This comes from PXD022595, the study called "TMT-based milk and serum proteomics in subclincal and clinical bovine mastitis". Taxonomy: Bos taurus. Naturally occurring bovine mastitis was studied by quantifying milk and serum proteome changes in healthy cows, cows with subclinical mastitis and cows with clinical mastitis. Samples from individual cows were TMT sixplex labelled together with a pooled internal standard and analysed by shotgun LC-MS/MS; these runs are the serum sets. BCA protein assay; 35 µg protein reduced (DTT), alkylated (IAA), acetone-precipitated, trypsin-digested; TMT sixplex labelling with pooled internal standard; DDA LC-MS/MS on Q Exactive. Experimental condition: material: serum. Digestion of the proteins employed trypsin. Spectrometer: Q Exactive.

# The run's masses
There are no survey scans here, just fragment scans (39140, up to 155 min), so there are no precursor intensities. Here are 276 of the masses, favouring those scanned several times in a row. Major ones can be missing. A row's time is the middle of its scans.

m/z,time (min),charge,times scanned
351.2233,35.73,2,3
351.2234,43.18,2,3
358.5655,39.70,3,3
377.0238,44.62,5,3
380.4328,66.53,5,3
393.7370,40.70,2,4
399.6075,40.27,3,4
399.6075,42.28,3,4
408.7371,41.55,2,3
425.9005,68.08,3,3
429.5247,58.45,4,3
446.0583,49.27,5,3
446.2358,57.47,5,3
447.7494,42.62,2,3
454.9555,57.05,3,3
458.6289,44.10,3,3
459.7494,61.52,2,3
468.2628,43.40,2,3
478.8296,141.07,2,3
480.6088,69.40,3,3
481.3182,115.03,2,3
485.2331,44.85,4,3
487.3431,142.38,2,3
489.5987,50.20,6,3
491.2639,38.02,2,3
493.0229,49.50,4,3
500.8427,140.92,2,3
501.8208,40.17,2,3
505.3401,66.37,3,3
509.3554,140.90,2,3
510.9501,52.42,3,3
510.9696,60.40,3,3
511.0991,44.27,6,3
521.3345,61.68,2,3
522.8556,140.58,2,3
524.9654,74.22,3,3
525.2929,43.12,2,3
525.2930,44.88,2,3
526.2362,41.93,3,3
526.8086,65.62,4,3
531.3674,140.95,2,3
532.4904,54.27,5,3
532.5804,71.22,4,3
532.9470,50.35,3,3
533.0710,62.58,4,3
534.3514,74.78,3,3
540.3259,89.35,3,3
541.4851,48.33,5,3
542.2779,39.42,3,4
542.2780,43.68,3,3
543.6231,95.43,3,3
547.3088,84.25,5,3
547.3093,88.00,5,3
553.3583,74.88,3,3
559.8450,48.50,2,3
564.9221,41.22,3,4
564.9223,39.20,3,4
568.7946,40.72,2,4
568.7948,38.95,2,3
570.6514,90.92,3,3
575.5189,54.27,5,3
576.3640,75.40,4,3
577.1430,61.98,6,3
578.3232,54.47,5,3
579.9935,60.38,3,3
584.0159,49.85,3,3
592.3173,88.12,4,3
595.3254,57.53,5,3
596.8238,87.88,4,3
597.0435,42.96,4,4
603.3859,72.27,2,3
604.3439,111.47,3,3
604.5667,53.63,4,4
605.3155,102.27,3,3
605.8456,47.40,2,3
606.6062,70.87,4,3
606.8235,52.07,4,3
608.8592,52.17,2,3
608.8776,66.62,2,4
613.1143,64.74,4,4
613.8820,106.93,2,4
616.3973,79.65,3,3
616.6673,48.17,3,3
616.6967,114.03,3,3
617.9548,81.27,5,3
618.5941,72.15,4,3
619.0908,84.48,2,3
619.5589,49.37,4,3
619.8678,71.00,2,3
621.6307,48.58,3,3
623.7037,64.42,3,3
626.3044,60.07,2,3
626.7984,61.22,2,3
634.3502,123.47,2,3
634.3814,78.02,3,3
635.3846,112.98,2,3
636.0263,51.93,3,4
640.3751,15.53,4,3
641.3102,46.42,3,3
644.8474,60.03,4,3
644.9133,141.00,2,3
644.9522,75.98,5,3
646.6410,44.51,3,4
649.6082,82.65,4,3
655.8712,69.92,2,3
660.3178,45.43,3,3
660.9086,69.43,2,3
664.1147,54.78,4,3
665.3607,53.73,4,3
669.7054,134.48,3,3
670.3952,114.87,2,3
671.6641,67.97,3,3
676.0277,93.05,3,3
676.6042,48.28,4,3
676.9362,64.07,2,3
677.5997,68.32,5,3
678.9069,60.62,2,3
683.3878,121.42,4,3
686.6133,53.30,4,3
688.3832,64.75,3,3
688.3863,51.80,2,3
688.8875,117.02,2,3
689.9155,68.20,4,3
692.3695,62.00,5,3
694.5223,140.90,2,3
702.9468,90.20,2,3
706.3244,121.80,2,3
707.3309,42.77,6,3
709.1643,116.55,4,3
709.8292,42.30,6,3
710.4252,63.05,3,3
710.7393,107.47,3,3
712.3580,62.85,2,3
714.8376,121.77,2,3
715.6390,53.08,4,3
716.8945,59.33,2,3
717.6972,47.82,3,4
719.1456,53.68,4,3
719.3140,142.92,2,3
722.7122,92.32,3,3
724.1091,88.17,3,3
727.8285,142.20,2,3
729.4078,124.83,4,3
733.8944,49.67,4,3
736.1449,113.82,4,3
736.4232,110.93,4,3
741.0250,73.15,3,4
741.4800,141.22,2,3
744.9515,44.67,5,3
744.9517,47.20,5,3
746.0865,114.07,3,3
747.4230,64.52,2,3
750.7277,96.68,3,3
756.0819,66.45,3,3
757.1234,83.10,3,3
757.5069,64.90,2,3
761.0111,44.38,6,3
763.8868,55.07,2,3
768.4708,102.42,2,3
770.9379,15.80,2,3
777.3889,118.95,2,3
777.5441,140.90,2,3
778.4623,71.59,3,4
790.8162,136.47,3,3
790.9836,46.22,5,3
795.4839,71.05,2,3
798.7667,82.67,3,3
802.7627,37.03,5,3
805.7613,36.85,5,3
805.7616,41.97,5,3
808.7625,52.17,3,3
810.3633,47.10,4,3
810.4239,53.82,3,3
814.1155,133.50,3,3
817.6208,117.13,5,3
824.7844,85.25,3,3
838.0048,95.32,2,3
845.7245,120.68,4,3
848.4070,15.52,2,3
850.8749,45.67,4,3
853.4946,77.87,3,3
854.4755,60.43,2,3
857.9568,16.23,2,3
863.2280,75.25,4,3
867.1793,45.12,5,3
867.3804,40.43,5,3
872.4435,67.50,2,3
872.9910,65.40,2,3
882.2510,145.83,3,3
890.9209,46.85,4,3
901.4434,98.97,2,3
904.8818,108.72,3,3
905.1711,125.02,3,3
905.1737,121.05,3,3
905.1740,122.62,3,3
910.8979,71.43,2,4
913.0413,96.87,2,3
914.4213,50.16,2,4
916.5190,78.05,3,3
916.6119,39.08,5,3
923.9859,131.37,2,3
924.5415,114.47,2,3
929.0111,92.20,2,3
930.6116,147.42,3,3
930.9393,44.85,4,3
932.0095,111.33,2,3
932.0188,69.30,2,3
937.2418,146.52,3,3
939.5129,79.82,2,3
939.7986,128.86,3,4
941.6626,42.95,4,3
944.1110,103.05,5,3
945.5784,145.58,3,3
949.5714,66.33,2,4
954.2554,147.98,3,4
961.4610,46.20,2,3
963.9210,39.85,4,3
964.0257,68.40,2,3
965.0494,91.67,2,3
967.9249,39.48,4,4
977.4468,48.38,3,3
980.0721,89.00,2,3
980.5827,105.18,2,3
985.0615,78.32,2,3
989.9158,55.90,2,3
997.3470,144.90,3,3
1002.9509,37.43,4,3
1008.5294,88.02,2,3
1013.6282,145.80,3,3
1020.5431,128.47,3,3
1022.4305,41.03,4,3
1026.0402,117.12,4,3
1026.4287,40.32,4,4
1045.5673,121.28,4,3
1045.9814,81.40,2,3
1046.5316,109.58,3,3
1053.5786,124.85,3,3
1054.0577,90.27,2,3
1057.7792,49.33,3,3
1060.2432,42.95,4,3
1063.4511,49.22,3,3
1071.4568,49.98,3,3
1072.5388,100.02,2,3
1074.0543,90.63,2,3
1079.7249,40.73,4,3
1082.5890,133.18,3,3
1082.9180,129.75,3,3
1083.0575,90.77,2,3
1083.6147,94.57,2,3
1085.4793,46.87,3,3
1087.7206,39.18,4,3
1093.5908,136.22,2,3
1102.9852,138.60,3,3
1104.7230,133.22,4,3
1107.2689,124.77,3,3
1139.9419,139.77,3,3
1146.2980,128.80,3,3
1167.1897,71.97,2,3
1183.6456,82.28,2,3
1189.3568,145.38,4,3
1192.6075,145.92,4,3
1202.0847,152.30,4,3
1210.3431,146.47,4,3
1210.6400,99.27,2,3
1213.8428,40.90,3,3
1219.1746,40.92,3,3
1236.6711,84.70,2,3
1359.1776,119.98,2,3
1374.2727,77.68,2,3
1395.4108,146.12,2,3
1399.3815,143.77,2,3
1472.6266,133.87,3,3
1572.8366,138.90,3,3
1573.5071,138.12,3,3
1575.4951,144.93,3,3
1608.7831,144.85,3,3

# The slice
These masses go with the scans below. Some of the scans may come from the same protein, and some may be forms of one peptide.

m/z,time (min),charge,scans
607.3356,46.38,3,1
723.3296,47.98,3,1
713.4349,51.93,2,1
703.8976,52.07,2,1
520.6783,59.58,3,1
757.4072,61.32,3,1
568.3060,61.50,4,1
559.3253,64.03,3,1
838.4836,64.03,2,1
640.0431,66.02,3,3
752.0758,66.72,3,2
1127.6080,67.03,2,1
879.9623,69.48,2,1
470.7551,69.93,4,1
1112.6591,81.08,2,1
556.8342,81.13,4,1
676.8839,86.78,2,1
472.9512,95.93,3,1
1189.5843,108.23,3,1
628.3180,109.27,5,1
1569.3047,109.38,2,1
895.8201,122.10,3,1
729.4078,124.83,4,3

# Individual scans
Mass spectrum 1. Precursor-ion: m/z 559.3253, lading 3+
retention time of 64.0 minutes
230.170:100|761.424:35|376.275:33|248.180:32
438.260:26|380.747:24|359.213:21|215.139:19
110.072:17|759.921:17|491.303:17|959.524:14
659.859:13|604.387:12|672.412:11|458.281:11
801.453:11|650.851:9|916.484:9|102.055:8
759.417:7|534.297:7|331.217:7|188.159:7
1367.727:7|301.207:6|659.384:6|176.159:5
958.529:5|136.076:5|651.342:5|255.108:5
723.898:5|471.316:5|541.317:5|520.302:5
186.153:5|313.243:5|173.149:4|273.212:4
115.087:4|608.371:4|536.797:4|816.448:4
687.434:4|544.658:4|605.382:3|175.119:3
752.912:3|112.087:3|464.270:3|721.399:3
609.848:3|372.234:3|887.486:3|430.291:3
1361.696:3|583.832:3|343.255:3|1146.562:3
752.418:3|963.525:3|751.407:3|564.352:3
Peptide matches:
1) (+229.16)-EVTLEDRLDK(+229.16) | 99%
Ion assignments:
102.06 → imm E
112.09 → imm R-NH3
230.17 → cleaved tag
331.22 → a1
359.21 → b1
372.23 → y4-NH3++
376.28 → y1
380.75 → y4++
430.29 → a2
438.26 → y5++
458.28 → b2
491.30 → y2
536.80 → b7++
541.32 → b3-H2O
604.39 → y3
609.85 → y8++
650.85 → b9++
659.38 → y9++
672.41 → b4
801.45 → b5
916.48 → b6

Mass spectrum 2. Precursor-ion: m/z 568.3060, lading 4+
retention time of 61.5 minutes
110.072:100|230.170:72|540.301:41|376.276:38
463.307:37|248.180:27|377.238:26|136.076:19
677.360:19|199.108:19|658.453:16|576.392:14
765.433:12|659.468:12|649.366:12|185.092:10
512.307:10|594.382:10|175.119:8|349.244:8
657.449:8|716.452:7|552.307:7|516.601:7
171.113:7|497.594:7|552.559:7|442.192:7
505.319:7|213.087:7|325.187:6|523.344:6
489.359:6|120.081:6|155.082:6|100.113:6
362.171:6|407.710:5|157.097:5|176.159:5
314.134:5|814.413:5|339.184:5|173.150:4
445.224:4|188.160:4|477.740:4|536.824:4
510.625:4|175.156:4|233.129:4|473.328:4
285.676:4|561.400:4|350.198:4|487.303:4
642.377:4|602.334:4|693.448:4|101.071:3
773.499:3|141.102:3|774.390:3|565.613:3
Peptide matches:
1) (+229.16)-FYHPDK(+229.16)EDGM(+15.99)LSK(+229.16) | 99%
Ion assignments:
110.07 → imm H
120.08 → imm F
136.08 → imm Y
185.09 → internal-PD-CO
213.09 → internal-PD
230.17 → cleaved tag
339.18 → b3++
349.24 → a1
376.28 → y1
377.24 → b1
445.22 → b5++
463.31 → y2
497.59 → b8+++
512.31 → a2
516.60 → b9+++
540.30 → b2
552.31 → p-CH4SO++++
552.56 → p-CH4SO++++ isotope
565.61 → b10+++
576.39 → y3
602.33 → internal-DK(+229.16)E
649.37 → a3
677.36 → b3
716.45 → y5-CH4SO
814.41 → internal-PDK(+229.16)ED

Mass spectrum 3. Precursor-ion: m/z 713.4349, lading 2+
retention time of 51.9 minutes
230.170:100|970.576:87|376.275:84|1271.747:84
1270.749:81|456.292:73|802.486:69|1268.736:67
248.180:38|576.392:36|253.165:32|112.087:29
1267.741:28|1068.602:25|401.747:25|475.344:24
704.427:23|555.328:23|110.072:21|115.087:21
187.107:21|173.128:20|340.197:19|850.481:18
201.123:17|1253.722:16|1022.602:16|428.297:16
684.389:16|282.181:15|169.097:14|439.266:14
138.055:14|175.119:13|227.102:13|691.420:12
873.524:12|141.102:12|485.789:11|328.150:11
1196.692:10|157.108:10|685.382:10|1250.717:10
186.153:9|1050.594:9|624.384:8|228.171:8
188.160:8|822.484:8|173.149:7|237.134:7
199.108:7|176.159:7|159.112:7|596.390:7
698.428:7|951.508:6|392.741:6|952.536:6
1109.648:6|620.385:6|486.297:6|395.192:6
Peptide matches:
1) VSIRPAPETVK(+229.16) | 99%
Ion assignments:
112.09 → imm R-NH3
159.11 → a2
169.10 → b2-H2O
173.13 → internal-SI-CO
187.11 → b2
199.11 → internal-PE-CO
201.12 → internal-SI
227.10 → internal-PE
230.17 → cleaved tag
282.18 → b3-H2O
328.15 → internal-PET
376.28 → y1
392.74 → y5-H2O++
395.19 → internal-PAPE
401.75 → y5++
428.30 → a4
439.27 → b4-NH3
456.29 → b4
475.34 → y2
485.79 → y7++
555.33 → y8-NH3++
576.39 → y3
596.39 → a6
620.39 → y9++
624.38 → b6
704.43 → p-H2O++
802.49 → y5
822.48 → a8
850.48 → b8
873.52 → y6
970.58 → y7
1022.60 → a10
1050.59 → b10
1109.65 → y8-NH3

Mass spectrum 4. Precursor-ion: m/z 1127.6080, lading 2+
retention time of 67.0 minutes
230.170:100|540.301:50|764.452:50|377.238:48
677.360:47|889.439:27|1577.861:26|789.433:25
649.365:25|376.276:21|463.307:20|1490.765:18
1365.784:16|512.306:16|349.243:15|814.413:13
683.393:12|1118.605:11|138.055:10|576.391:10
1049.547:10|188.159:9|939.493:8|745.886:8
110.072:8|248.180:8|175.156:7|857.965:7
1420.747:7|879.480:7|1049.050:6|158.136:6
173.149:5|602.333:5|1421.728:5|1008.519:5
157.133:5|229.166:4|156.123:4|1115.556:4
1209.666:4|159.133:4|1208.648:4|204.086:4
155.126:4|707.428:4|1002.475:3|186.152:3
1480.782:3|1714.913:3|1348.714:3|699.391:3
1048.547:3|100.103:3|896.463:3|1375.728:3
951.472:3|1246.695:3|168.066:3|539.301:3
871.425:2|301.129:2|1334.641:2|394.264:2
Against scan 2, the neutral mass is about 15.99 Da lighter. Shared peaks include that scan's b1, b2, b3, y1, y2 and y3.
Peptide matches:
1) (+229.16)-FYHPDK(+229.16)EDGMLSK(+229.16) | 99%
Ion assignments:
110.07 → imm H
230.17 → cleaved tag
301.13 → internal-YH
349.24 → a1
376.28 → y1
377.24 → b1
463.31 → y2
512.31 → a2
540.30 → b2
576.39 → y3
602.33 → internal-DK(+229.16)E
649.37 → a3
677.36 → b3
683.39 → y8++
699.39 → internal-PDK(+229.16)E
707.43 → y4
745.89 → b8++
764.45 → y5
789.43 → y10++
814.41 → internal-PDK(+229.16)ED
857.97 → y11++
871.43 → b5-H2O
879.48 → y6
889.44 → b5
896.46 → b11++
939.49 → y12++
1008.52 → y7
1118.61 → p-H2O++
1246.70 → b6
1365.78 → y8
1375.73 → b7
1490.77 → b8
1577.86 → y10
1714.91 → y11

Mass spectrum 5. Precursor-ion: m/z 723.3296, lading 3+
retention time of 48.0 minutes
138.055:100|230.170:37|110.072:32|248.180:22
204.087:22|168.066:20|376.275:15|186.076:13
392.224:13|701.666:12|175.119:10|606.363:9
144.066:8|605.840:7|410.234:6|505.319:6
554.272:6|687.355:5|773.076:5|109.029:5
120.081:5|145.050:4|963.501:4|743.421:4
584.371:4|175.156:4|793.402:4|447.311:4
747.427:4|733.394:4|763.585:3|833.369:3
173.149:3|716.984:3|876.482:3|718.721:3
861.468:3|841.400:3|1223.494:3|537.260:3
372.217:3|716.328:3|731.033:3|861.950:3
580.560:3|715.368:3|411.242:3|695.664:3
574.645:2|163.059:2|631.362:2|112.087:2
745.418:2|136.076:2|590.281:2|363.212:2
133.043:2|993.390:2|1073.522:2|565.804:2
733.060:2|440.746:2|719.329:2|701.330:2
Peptide matches:
1) (+229.16)-C(+57.02)AEENC(+57.02)FM(+15.99)HHTEK(+229.16) picked at isotope +1 | 95%
Ion assignments:
110.07 → imm H
120.08 → imm F
133.04 → imm C(cam)
230.17 → cleaved tag
363.21 → y4-H2O++
372.22 → y4++
376.28 → y1
440.75 → y5++
505.32 → y2
590.28 → b3
606.36 → y3
701.67 → p-CH4SO+++
716.33 → y9-NH3++
716.98 → p-H2O+++
719.33 → b4
743.42 → y4
833.37 → b5
993.39 → b6

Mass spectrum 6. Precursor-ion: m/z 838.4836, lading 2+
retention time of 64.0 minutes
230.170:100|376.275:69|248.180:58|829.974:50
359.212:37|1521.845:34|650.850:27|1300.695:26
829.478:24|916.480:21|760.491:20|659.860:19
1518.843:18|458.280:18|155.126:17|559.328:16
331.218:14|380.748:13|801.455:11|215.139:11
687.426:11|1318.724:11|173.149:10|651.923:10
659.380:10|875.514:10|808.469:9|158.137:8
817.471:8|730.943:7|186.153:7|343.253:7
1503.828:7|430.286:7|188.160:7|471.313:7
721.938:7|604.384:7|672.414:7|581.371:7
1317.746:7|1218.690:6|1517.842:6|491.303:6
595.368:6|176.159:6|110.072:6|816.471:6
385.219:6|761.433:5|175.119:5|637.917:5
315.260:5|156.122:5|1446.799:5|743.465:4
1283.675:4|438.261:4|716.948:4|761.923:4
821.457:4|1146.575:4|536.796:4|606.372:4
Same neutral mass as scan 1, at another charge and at about the same time. Recurring here: scan 1's b6, b7++, b9++, y1, y2, y3, y5++ and y9++.
Peptide matches:
1) (+229.16)-EVTLEDRLDK(+229.16) | 99%
Ion assignments:
215.14 → internal-TL
230.17 → cleaved tag
331.22 → a1
359.21 → b1
376.28 → y1
385.22 → internal-DRL
430.29 → a2
438.26 → y5++
458.28 → b2
491.30 → y2
536.80 → b7++
559.33 → b3
604.38 → y3
650.85 → b9++
659.38 → y9++
672.41 → b4
743.47 → y4-NH3
760.49 → y4
801.46 → b5
829.48 → p-H2O++
829.97 → p-NH3++
875.51 → y5
916.48 → b6
1218.69 → y8
1283.68 → b9-NH3
1300.70 → b9
1317.75 → y9

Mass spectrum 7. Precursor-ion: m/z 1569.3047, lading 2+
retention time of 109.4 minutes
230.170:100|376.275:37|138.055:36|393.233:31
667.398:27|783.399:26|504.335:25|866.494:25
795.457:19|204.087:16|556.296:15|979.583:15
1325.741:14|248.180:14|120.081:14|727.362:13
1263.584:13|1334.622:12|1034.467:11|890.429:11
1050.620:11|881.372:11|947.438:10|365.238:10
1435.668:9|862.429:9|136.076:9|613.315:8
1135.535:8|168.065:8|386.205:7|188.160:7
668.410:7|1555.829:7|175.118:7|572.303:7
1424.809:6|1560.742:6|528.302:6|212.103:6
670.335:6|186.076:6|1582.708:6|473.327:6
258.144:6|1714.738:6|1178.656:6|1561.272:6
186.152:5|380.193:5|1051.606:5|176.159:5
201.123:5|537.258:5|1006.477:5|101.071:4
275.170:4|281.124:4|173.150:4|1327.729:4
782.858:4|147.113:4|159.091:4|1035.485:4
Peptide matches:
1) (+229.16)-YYGGGYGSTQATFMVFQALAQYQK(+229.16) | 90%
Ion assignments:
101.07 → imm Q
120.08 → imm F
136.08 → imm Y
230.17 → cleaved tag
365.24 → a1
376.28 → y1
393.23 → b1
504.34 → y2
528.30 → a2
556.30 → b2
613.32 → b3
667.40 → y3
670.34 → b4
727.36 → b5
795.46 → y4
862.43 → a6
866.49 → y5
890.43 → b6
947.44 → b7
979.58 → y6
1050.62 → y7
1135.54 → b9
1263.58 → b10
1325.74 → y9
1334.62 → b11
1424.81 → y10
1435.67 → b12

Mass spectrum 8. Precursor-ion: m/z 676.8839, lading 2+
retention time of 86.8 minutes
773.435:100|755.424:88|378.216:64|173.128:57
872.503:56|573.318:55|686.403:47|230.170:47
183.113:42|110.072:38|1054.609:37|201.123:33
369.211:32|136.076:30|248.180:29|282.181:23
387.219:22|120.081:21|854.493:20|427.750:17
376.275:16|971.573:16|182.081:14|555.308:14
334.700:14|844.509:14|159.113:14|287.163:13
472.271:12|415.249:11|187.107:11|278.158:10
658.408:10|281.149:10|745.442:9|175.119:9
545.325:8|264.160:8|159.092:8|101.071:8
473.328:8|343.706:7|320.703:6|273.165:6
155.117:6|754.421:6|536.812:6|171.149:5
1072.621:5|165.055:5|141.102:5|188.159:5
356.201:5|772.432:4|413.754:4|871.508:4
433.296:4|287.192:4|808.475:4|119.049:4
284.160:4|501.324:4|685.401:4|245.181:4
Peptide matches:
1) (+229.16)-GQGTLSVVTVY | 99%
Ion assignments:
101.07 → imm Q
136.08 → imm Y
159.11 → internal-SV-CO
173.13 → internal-LS-CO
182.08 → y1
183.11 → internal-LS-H2O
187.11 → internal-SV
201.12 → internal-LS
230.17 → cleaved tag
281.15 → y2
287.19 → b1
415.25 → b2
472.27 → b3
545.33 → a4
555.31 → b4-H2O
573.32 → b4
658.41 → a5
686.40 → b5
745.44 → a6
755.42 → b6-H2O
773.44 → b6
844.51 → a7
854.49 → b7-H2O
872.50 → b7
971.57 → b8
1054.61 → b9-H2O
1072.62 → b9

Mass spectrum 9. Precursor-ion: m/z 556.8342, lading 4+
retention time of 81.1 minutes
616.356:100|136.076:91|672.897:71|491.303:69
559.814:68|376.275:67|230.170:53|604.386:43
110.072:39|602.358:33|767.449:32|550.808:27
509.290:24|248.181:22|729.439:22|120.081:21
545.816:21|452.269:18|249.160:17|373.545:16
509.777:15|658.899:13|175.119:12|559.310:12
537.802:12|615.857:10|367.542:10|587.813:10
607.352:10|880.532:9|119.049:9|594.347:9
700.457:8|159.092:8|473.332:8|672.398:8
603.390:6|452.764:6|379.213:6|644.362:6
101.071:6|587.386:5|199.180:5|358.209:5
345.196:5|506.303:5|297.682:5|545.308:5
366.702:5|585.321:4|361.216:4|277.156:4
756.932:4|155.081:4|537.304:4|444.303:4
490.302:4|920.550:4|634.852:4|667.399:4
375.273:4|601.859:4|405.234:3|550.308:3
Peptide matches:
1) (+229.16)-DSNK(+229.16)NTLIIYLDK(+229.16) | 99%
Ion assignments:
136.08 → imm Y
230.17 → cleaved tag
249.16 → internal-IY-CO
277.16 → internal-IY
345.20 → b1
376.28 → y1
452.27 → b4++
491.30 → y2
509.29 → b5++
550.81 → b6-H2O++
559.81 → b6++
604.39 → y3
607.35 → b7-H2O++
616.36 → b7++
672.90 → b8++
729.44 → b9++
767.45 → y4
880.53 → y5

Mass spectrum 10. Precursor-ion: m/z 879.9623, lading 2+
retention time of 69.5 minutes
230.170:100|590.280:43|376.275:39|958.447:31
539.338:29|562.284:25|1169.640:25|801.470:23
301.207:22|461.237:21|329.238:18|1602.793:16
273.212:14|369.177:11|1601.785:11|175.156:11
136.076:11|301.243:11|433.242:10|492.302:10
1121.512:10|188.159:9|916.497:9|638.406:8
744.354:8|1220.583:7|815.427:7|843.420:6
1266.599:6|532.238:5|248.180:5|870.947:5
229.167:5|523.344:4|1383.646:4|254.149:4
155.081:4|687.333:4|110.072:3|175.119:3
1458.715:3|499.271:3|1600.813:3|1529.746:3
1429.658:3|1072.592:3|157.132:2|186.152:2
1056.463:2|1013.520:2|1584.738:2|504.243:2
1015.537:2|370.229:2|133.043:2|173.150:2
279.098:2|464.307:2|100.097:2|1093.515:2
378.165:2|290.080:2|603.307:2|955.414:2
Peptide matches:
1) (+229.16)-AC(+57.02)EPGVDYVYK(+229.16) | 99%
Ion assignments:
133.04 → imm C(cam)
136.08 → imm Y
155.08 → internal-PG
230.17 → cleaved tag
254.15 → internal-PGV
273.21 → a1
279.10 → internal-DY
290.08 → internal-C(+57.02)E
301.21 → b1
369.18 → internal-PGVD
376.28 → y1
378.17 → internal-VDY
433.24 → a2
461.24 → b2
532.24 → internal-PGVDY
539.34 → y2
562.28 → a3
590.28 → b3
638.41 → y3
687.33 → b4
744.35 → b5
801.47 → y4
815.43 → a6
843.42 → b6
870.95 → p-H2O++
916.50 → y5
958.45 → b7
1072.59 → y7
1093.52 → a8
1121.51 → b8
1169.64 → y8
1220.58 → b9
1383.65 → b10
1458.72 → y10

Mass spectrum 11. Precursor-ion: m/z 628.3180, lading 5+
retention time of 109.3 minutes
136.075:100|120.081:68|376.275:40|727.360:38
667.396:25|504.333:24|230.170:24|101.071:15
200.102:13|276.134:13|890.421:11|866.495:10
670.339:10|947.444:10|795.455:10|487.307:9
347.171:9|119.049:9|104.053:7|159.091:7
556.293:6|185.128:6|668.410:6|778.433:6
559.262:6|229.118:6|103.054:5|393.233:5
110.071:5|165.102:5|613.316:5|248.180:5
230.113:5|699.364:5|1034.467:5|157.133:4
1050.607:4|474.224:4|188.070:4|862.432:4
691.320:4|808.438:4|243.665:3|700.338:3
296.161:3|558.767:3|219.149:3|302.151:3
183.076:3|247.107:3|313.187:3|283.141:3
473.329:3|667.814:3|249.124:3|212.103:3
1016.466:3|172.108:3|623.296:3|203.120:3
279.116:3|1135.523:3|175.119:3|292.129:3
The same neutral mass as scan 7, in a different charge state and at about the same time. Shared peaks include scan 7's b7, b9, y1, y2, y3, y4, y5 and y7.
Peptide matches:
1) (+229.16)-YYGGGYGSTQATFMVFQALAQYQK(+229.16) | 90%
Ion assignments:
101.07 → imm Q
104.05 → imm M
120.08 → imm F
136.08 → imm Y
157.13 → internal-AL-CO
172.11 → internal-QA-CO
185.13 → internal-AL
200.10 → internal-QA
212.10 → internal-TQ-H2O
230.11 → internal-TQ
230.17 → cleaved tag
249.12 → internal-TF
276.13 → internal-FQ
279.12 → internal-FM
292.13 → internal-QY
313.19 → internal-QAL
347.17 → internal-FQA
376.28 → y1
393.23 → b1
487.31 → y2-NH3
504.33 → y2
556.29 → b2
613.32 → b3
667.40 → y3
670.34 → b4
699.36 → a5
727.36 → b5
778.43 → y11++
795.46 → y4
862.43 → a6
866.50 → y5
890.42 → b6
947.44 → b7
1016.47 → b8-H2O
1034.47 → b8
1050.61 → y7
1135.52 → b9

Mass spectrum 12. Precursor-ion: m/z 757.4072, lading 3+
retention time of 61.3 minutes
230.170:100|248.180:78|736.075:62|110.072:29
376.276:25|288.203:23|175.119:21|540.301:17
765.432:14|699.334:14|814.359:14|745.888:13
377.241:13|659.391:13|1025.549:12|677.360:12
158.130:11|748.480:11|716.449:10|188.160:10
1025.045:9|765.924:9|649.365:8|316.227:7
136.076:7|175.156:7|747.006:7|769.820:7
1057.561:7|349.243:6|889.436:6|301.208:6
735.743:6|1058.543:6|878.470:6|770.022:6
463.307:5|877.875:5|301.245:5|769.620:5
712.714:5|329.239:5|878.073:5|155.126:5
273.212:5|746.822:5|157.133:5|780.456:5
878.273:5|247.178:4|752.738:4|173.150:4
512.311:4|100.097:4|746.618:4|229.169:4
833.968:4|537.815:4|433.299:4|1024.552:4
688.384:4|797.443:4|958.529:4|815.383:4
The same neutral mass as scan 2, in a different charge state and at about the same time. The peaks in common include scan 2's b1, b2, b3, y1 and y2.
Peptide matches:
1) (+229.16)-FYHPDK(+229.16)EDGM(+15.99)LSK(+229.16) | 99%
Ion assignments:
110.07 → imm H
136.08 → imm Y
230.17 → cleaved tag
349.24 → a1
376.28 → y1
377.24 → b1
463.31 → y2
512.31 → a2
540.30 → b2
649.37 → a3
677.36 → b3
688.38 → b7++
716.45 → y5-CH4SO
736.08 → p-CH4SO+++
745.89 → b8++
765.43 → y10-CH4SO++
780.46 → y5
797.44 → y10++
889.44 → b5

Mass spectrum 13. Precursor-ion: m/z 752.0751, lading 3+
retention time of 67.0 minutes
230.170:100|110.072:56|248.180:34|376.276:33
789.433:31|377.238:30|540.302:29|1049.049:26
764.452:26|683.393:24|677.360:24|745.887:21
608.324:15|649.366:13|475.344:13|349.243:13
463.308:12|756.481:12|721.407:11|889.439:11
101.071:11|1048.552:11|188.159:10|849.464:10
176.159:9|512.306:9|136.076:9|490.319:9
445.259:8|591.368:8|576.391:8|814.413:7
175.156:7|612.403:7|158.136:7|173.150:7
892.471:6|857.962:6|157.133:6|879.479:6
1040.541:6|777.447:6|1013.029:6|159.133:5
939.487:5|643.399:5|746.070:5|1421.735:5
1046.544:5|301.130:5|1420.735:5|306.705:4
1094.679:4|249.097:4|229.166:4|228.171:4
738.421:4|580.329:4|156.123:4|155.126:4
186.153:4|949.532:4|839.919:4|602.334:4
The same neutral mass as scan 4, in a different charge state and at about the same time. Recurring here: that scan's y2, y3, y5, y6, y8++, y10++, y11++ and y12++.
Peptide matches:
1) (+229.16)-FYHPDK(+229.16)EDGMLSK(+229.16) | 99%
Ion assignments:
110.07 → imm H
136.08 → imm Y
230.17 → cleaved tag
301.13 → internal-YH
349.24 → a1
376.28 → y1
377.24 → b1
463.31 → y2
512.31 → a2
540.30 → b2
576.39 → y3
602.33 → internal-DK(+229.16)E
649.37 → a3
677.36 → b3
683.39 → y8++
745.89 → b8++
746.07 → p-H2O+++
764.45 → y5
789.43 → y10++
814.41 → internal-PDK(+229.16)ED
839.92 → b10++
857.96 → y11++
879.48 → y6
889.44 → b5
939.49 → y12++

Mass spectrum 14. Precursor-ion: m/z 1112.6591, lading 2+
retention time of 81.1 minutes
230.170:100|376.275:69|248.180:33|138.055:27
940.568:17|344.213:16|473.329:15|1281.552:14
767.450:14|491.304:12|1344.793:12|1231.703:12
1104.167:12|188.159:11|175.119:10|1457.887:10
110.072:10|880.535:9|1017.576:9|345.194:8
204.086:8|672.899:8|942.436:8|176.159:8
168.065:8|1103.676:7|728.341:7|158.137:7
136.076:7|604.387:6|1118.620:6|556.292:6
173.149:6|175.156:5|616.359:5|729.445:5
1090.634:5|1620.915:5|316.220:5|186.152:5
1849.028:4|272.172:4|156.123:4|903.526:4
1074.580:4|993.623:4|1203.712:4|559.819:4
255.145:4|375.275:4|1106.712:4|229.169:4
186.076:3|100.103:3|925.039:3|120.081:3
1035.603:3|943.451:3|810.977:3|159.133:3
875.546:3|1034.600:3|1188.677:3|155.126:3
The same neutral mass as scan 9, in a different charge state and at about the same time. Recurring here: that scan's b7++, b8++, b9++, y1, y2, y3, y4 and y5.
Peptide matches:
1) (+229.16)-DSNK(+229.16)NTLIIYLDK(+229.16) | 99%
Ion assignments:
136.08 → imm Y
230.17 → cleaved tag
345.19 → b1
376.28 → y1
491.30 → y2
559.82 → b6++
604.39 → y3
616.36 → b7++
672.90 → b8++
729.45 → b9++
767.45 → y4
810.98 → b10++
880.54 → y5
903.53 → b4
925.04 → b12++
940.57 → y12++
993.62 → y6
1017.58 → b5
1090.63 → a6
1103.68 → p-H2O++
1104.17 → p-NH3++
1106.71 → y7
1118.62 → b6
1203.71 → a7
1231.70 → b7
1344.79 → b8
1457.89 → b9
1620.92 → b10
1849.03 → b12

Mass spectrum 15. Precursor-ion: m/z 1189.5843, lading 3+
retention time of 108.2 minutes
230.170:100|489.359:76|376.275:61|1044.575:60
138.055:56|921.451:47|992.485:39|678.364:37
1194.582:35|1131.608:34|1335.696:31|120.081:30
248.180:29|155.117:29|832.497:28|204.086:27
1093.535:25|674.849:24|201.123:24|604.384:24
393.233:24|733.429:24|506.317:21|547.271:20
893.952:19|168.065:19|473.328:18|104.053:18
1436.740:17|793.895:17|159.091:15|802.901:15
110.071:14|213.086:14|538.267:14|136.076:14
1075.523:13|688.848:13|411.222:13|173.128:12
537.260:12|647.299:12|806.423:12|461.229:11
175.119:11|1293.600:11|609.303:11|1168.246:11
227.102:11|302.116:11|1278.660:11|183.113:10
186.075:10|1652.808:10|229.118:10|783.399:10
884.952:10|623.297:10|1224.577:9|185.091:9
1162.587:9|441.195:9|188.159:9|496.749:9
Peptide matches:
1) (+229.16)-YLGDQDATMSILDISMM(+15.99)TGFSPDVEDLK(+229.16) | 50%
2) (+229.16)-YLGDQDATMSILDISM(+15.99)MTGFSPDVEDLK(+229.16) | 50%
The doubt is over which residue is modified.
Ion assignments, assuming the first:
104.05 → imm M
120.08 → imm F
136.08 → imm Y
173.13 → internal-SI-CO
183.11 → internal-SI-H2O
185.09 → internal-SP
201.12 → internal-SI
213.09 → internal-PD
229.12 → internal-LD
230.17 → cleaved tag
376.28 → y1
393.23 → b1
441.20 → internal-PDVE
489.36 → y2
506.32 → b2
604.38 → y3
678.36 → b4
733.43 → y4
806.42 → b5
832.50 → y5
921.45 → b6
992.49 → b7
1044.58 → y7
1075.52 → b8-H2O
1093.54 → b8
1131.61 → y8
1168.25 → p-CH4SO+++
1224.58 → b9
1293.60 → b10-H2O
1335.70 → y10
1436.74 → y11
1652.81 → b13

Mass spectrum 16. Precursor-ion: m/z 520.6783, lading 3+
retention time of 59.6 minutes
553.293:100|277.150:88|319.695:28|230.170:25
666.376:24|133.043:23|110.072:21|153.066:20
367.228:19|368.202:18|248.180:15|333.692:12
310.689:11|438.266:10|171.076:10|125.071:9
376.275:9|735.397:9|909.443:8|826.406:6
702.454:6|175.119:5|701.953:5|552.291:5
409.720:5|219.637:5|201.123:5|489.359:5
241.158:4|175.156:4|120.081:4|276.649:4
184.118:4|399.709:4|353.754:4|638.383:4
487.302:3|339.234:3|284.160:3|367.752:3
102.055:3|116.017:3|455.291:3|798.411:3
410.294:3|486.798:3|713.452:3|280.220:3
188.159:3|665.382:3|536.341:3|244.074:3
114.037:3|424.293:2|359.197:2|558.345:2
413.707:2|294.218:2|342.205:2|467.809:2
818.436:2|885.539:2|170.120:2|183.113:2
Peptide matches:
1) (+229.16)-K(+229.16)FISHIK(+229.16) | 90%
Ion assignments:
110.07 → imm H
120.08 → imm F
230.17 → cleaved tag
294.22 → b1++
367.75 → b2++
376.28 → y1
424.29 → b3++
467.81 → b4++
487.30 → y6++
489.36 → y2
536.34 → b5++
713.45 → y4

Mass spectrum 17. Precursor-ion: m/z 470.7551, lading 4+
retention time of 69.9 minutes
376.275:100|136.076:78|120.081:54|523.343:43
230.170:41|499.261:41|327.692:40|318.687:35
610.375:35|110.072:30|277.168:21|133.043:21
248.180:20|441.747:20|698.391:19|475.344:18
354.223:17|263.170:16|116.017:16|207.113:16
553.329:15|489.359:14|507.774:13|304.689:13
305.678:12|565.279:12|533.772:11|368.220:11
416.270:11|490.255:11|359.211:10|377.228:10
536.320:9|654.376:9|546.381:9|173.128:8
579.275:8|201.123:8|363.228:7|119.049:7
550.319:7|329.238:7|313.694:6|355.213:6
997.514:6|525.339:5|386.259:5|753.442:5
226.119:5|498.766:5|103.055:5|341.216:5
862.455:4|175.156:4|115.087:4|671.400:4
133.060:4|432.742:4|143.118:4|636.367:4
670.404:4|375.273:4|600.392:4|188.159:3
Peptide matches:
1) (+229.16)-VSHTVEDC(+57.02)LSFK(+229.16) | 99%
Ion assignments:
110.07 → imm H
120.08 → imm F
133.04 → imm C(cam)
173.13 → internal-TV-CO
201.12 → internal-TV
230.17 → cleaved tag
277.17 → b3++
318.69 → b4-H2O++
327.69 → b4++
329.24 → b1
368.22 → b5-H2O++
376.28 → y1
377.23 → b5++
416.27 → b2
432.74 → b6-H2O++
441.75 → b6++
490.26 → b7-H2O++
499.26 → b7++
523.34 → y2
525.34 → a3
553.33 → b3
579.28 → b8++
610.38 → y3
636.37 → b4-H2O
654.38 → b4
753.44 → b5
997.51 → b7

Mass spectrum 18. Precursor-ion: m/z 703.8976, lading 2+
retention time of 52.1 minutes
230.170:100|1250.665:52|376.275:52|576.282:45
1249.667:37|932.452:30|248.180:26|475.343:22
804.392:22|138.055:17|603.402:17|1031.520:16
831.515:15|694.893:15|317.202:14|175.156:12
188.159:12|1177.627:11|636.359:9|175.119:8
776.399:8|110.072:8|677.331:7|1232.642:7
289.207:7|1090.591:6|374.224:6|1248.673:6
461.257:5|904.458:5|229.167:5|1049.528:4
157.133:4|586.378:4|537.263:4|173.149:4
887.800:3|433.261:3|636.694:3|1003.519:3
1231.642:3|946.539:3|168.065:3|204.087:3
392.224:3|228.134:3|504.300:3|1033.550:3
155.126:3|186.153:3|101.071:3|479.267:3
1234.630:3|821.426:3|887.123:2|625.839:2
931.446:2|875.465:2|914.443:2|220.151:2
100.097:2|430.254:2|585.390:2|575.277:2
Peptide matches:
1) (+229.16)-SGSDEVQVK(+229.16) | 99%
Ion assignments:
101.07 → imm Q
228.13 → internal-VQ
230.17 → cleaved tag
289.21 → a1
317.20 → b1
374.22 → b2
376.28 → y1
433.26 → a3
461.26 → b3
475.34 → y2
576.28 → b4
585.39 → y3-H2O
586.38 → y3-NH3
603.40 → y3
694.89 → p-H2O++
776.40 → a6
804.39 → b6
831.52 → y5
904.46 → a7
914.44 → b7-H2O
932.45 → b7
946.54 → y6
1003.52 → a8
1031.52 → b8
1090.59 → y8

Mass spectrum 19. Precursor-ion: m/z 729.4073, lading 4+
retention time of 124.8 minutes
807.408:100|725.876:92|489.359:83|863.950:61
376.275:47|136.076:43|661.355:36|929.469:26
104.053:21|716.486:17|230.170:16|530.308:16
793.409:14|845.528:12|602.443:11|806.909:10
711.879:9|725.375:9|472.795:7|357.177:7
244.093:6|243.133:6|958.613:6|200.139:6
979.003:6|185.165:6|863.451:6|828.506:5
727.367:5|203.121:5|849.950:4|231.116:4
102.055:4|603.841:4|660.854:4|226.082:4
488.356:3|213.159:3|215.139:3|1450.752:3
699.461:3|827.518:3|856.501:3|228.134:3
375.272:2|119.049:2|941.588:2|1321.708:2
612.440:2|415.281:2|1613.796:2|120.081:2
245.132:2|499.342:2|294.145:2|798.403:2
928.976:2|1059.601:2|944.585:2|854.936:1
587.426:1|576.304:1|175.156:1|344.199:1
Peptide matches:
1) (+229.16)-K(+229.16)LEDDFDEYIMVIENIIK(+229.16) | 99%
Ion assignments:
102.06 → imm E
104.05 → imm M
120.08 → imm F
136.08 → imm Y
185.17 → internal-VI-CO
200.14 → internal-NI-CO
203.12 → internal-MV-CO
213.16 → internal-VI
215.14 → internal-LE-CO
226.08 → internal-EN-H2O
228.13 → internal-NI
230.17 → cleaved tag
231.12 → internal-MV
243.13 → internal-LE
244.09 → internal-EN
245.13 → internal-IM
344.20 → internal-IMV
357.18 → internal-IEN
376.28 → y1
415.28 → b3++
472.80 → b4++
489.36 → y2
530.31 → b5++
587.43 → b1
602.44 → y3
603.84 → b6++
661.36 → b7++
699.46 → y4-NH3
716.49 → y4
725.88 → b8++
798.40 → b9-H2O++
807.41 → b9++
827.52 → y5-H2O
828.51 → y5-NH3
845.53 → y5
854.94 → b10-H2O++
863.95 → b10++
929.47 → b11++
941.59 → y6-NH3
944.59 → b4
958.61 → y6
979.00 → b12++
1059.60 → b5
1321.71 → b7
1450.75 → b8
1613.80 → b9

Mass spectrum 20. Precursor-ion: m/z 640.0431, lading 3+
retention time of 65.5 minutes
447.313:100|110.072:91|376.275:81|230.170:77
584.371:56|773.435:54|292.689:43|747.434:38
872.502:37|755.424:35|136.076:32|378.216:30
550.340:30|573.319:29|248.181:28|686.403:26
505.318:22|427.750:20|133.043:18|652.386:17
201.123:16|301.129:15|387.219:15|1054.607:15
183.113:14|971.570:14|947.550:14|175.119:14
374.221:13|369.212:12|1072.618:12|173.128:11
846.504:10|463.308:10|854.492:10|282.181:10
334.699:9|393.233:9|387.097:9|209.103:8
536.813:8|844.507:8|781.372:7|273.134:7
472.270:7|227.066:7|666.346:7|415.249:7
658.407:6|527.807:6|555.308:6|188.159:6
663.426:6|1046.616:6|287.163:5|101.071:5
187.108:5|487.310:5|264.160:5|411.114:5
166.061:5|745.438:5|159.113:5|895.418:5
Against scan 8, this peptide measures about 565.35 Da heavier. Recurring here: that scan's b2, b3, b4, b5, b6, b7, b8 and b9. Shifted by that mass: scan 8's y1 to 747.43 (y4 here), y2 to 846.50 (y5 here).
Peptide matches:
1) (+229.16)-GQGTLSVVTVYHAK(+229.16) | 99%
Ion assignments:
101.07 → imm Q
110.07 → imm H
136.08 → imm Y
159.11 → internal-SV-CO
173.13 → internal-LS-CO
183.11 → internal-LS-H2O
187.11 → internal-SV
201.12 → internal-LS
209.10 → internal-HA
230.17 → cleaved tag
273.13 → internal-YH-CO
292.69 → y3++
301.13 → internal-YH
374.22 → y4++
376.28 → y1
415.25 → b2
447.31 → y2
472.27 → b3
555.31 → b4-H2O
573.32 → b4
584.37 → y3
658.41 → a5
686.40 → b5
745.44 → a6
747.43 → y4
755.42 → b6-H2O
773.44 → b6
844.51 → a7
846.50 → y5
854.49 → b7-H2O
872.50 → b7
947.55 → y6
971.57 → b8
1046.62 → y7
1054.61 → b9-H2O
1072.62 → b9

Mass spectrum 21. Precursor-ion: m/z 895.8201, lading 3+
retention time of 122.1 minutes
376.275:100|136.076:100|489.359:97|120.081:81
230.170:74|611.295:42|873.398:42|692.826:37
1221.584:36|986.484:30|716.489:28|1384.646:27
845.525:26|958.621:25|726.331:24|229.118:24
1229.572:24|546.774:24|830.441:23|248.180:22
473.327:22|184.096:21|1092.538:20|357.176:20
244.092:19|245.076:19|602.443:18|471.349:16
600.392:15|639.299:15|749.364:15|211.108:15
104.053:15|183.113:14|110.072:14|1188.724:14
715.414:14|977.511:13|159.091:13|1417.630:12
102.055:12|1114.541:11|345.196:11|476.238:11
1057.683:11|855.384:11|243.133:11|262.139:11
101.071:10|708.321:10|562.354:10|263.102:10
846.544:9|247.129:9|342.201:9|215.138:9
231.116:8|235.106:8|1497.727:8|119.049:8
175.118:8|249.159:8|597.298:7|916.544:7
Compared with scan 19, the neutral mass is about 229.16 Da lighter. The peaks in common include scan 19's y1, y2, y3, y4, y5 and y6. Moved by the same mass, divided by the ion's charge: that scan's b4 to 715.41, b5 to 830.44, b7 to 1092.54, b7++ to 546.77, b8 to 1221.58.
Peptide matches:
1) K(+229.16)LEDDFDEYIMVIENIIK(+229.16) | 98%
Ion assignments:
102.06 → imm E
104.05 → imm M
120.08 → imm F
136.08 → imm Y
215.14 → internal-LE-CO
230.17 → cleaved tag
231.12 → internal-MV
235.11 → internal-DF-CO
243.13 → internal-LE
244.09 → internal-EN
245.08 → internal-ED
263.10 → internal-DF
342.20 → internal-VIE
357.18 → internal-IEN
376.28 → y1
471.35 → b2
489.36 → y2
546.77 → b7++
600.39 → b3
602.44 → y3
611.30 → b8++
692.83 → b9++
715.41 → b4
716.49 → y4
749.36 → b10++
830.44 → b5
845.53 → y5
958.62 → y6
977.51 → b6
1057.68 → y7
1092.54 → b7
1188.72 → y8
1221.58 → b8
1384.65 → b9
1497.73 → b10

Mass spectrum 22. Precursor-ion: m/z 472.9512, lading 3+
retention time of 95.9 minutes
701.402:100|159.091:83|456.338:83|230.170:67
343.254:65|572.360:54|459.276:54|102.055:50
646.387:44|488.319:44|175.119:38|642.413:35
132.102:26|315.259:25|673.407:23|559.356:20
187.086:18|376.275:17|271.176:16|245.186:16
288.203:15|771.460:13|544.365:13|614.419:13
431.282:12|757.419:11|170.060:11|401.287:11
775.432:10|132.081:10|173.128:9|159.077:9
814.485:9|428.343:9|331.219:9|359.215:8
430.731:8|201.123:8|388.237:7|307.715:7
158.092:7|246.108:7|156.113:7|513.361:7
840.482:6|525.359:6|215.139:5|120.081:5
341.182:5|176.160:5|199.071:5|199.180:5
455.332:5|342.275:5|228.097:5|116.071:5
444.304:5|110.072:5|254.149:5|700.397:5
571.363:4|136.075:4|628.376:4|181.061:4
Peptide matches:
1) (+229.16)-ILWESASLLR | 99%
Ion assignments:
102.06 → imm E
158.09 → y1-NH3
159.08 → internal-SA
159.09 → imm W
173.13 → internal-SL-CO
175.12 → y1
201.12 → internal-SL
228.10 → internal-SAS-H2O
230.17 → cleaved tag
246.11 → internal-SAS
271.18 → y2-NH3
288.20 → y2
315.26 → a1
343.25 → b1
401.29 → y3
428.34 → a2
456.34 → b2
488.32 → y4
559.36 → y5
614.42 → a3
628.38 → y6-H2O
642.41 → b3
646.39 → y6
757.42 → y7-H2O
771.46 → b4
775.43 → y7
840.48 → b5-H2O

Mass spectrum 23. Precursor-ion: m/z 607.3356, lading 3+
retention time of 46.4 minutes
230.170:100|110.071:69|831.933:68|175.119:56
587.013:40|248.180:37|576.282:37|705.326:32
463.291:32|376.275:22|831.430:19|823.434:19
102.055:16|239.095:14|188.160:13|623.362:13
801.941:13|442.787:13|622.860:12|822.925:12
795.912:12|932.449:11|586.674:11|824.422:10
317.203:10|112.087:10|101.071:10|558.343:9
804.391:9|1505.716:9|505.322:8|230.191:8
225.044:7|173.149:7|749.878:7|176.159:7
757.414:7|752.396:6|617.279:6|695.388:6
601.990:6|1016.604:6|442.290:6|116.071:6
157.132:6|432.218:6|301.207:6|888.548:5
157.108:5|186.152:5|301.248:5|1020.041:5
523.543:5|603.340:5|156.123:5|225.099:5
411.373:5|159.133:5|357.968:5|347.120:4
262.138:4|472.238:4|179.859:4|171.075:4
Against scan 18, the neutral mass is about 413.20 Da heavier. Recurring here: that scan's b1, b4, b6 and b7. Shifted by that mass: scan 18's y2 to 888.55 (y5 here), y3 to 1016.60 (y6 here).
Peptide matches:
1) (+229.16)-SGSDEVQVK(+229.16)QER | 99%
Ion assignments:
101.07 → imm Q
102.06 → imm E
112.09 → imm R-NH3
157.11 → y1-H2O
175.12 → y1
230.17 → cleaved tag
317.20 → b1
432.22 → y3
558.34 → y7++
576.28 → b4
622.86 → y8++
623.36 → y8++ isotope
705.33 → b5
752.40 → y11++
804.39 → b6
823.43 → b11++
888.55 → y5
932.45 → b7
1016.60 → y6

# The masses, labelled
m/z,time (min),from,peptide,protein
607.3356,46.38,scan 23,(+229.16)-SGSDEVQVK(+229.16)QER,C3
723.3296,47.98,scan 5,(+229.16)-C(+57.02)AEENC(+57.02)FM(+15.99)HHTEK(+229.16) picked at isotope +1,C3
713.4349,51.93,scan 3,VSIRPAPETVK(+229.16),C3
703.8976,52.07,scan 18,(+229.16)-SGSDEVQVK(+229.16),C3
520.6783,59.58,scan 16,(+229.16)-K(+229.16)FISHIK(+229.16),C3
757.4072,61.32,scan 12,(+229.16)-FYHPDK(+229.16)EDGM(+15.99)LSK(+229.16),C3
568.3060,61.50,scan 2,(+229.16)-FYHPDK(+229.16)EDGM(+15.99)LSK(+229.16),C3
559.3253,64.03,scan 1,(+229.16)-EVTLEDRLDK(+229.16),C3
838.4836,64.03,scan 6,(+229.16)-EVTLEDRLDK(+229.16),C3
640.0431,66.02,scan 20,(+229.16)-GQGTLSVVTVYHAK(+229.16),C3
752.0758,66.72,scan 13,(+229.16)-FYHPDK(+229.16)EDGMLSK(+229.16),C3
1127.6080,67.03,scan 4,(+229.16)-FYHPDK(+229.16)EDGMLSK(+229.16),C3
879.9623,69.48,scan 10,(+229.16)-AC(+57.02)EPGVDYVYK(+229.16),C3
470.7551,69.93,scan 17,(+229.16)-VSHTVEDC(+57.02)LSFK(+229.16),C3
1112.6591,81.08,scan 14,(+229.16)-DSNK(+229.16)NTLIIYLDK(+229.16),C3
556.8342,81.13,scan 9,(+229.16)-DSNK(+229.16)NTLIIYLDK(+229.16),C3
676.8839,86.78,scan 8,(+229.16)-GQGTLSVVTVY,C3
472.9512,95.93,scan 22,(+229.16)-ILWESASLLR,C3
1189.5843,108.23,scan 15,(+229.16)-YLGDQDATMSILDISMM(+15.99)TGFSPDVEDLK(+229.16) (site uncertain),C3
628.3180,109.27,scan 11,(+229.16)-YYGGGYGSTQATFMVFQALAQYQK(+229.16),C3
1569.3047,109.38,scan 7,(+229.16)-YYGGGYGSTQATFMVFQALAQYQK(+229.16),C3
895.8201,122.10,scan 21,K(+229.16)LEDDFDEYIMVIENIIK(+229.16),C3
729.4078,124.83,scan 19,(+229.16)-K(+229.16)LEDDFDEYIMVIENIIK(+229.16),C3

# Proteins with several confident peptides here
- Scans 1, 2, 3, 4, 5, 6, 7, 8, 9, 10, 11, 12, 13, 14, 15, 16, 17, 18, 19, 20, 21, 22 and 23: 16 peptides of Complement C3 (C3, Q2UVX4). These scans cover residues 1260-1283, 1310-1319, 1337-1350, 1364-1374, 1391-1418, 1436-1460, 1490-1502, 1511-1544 and 1551-1587 of its 1661 residues.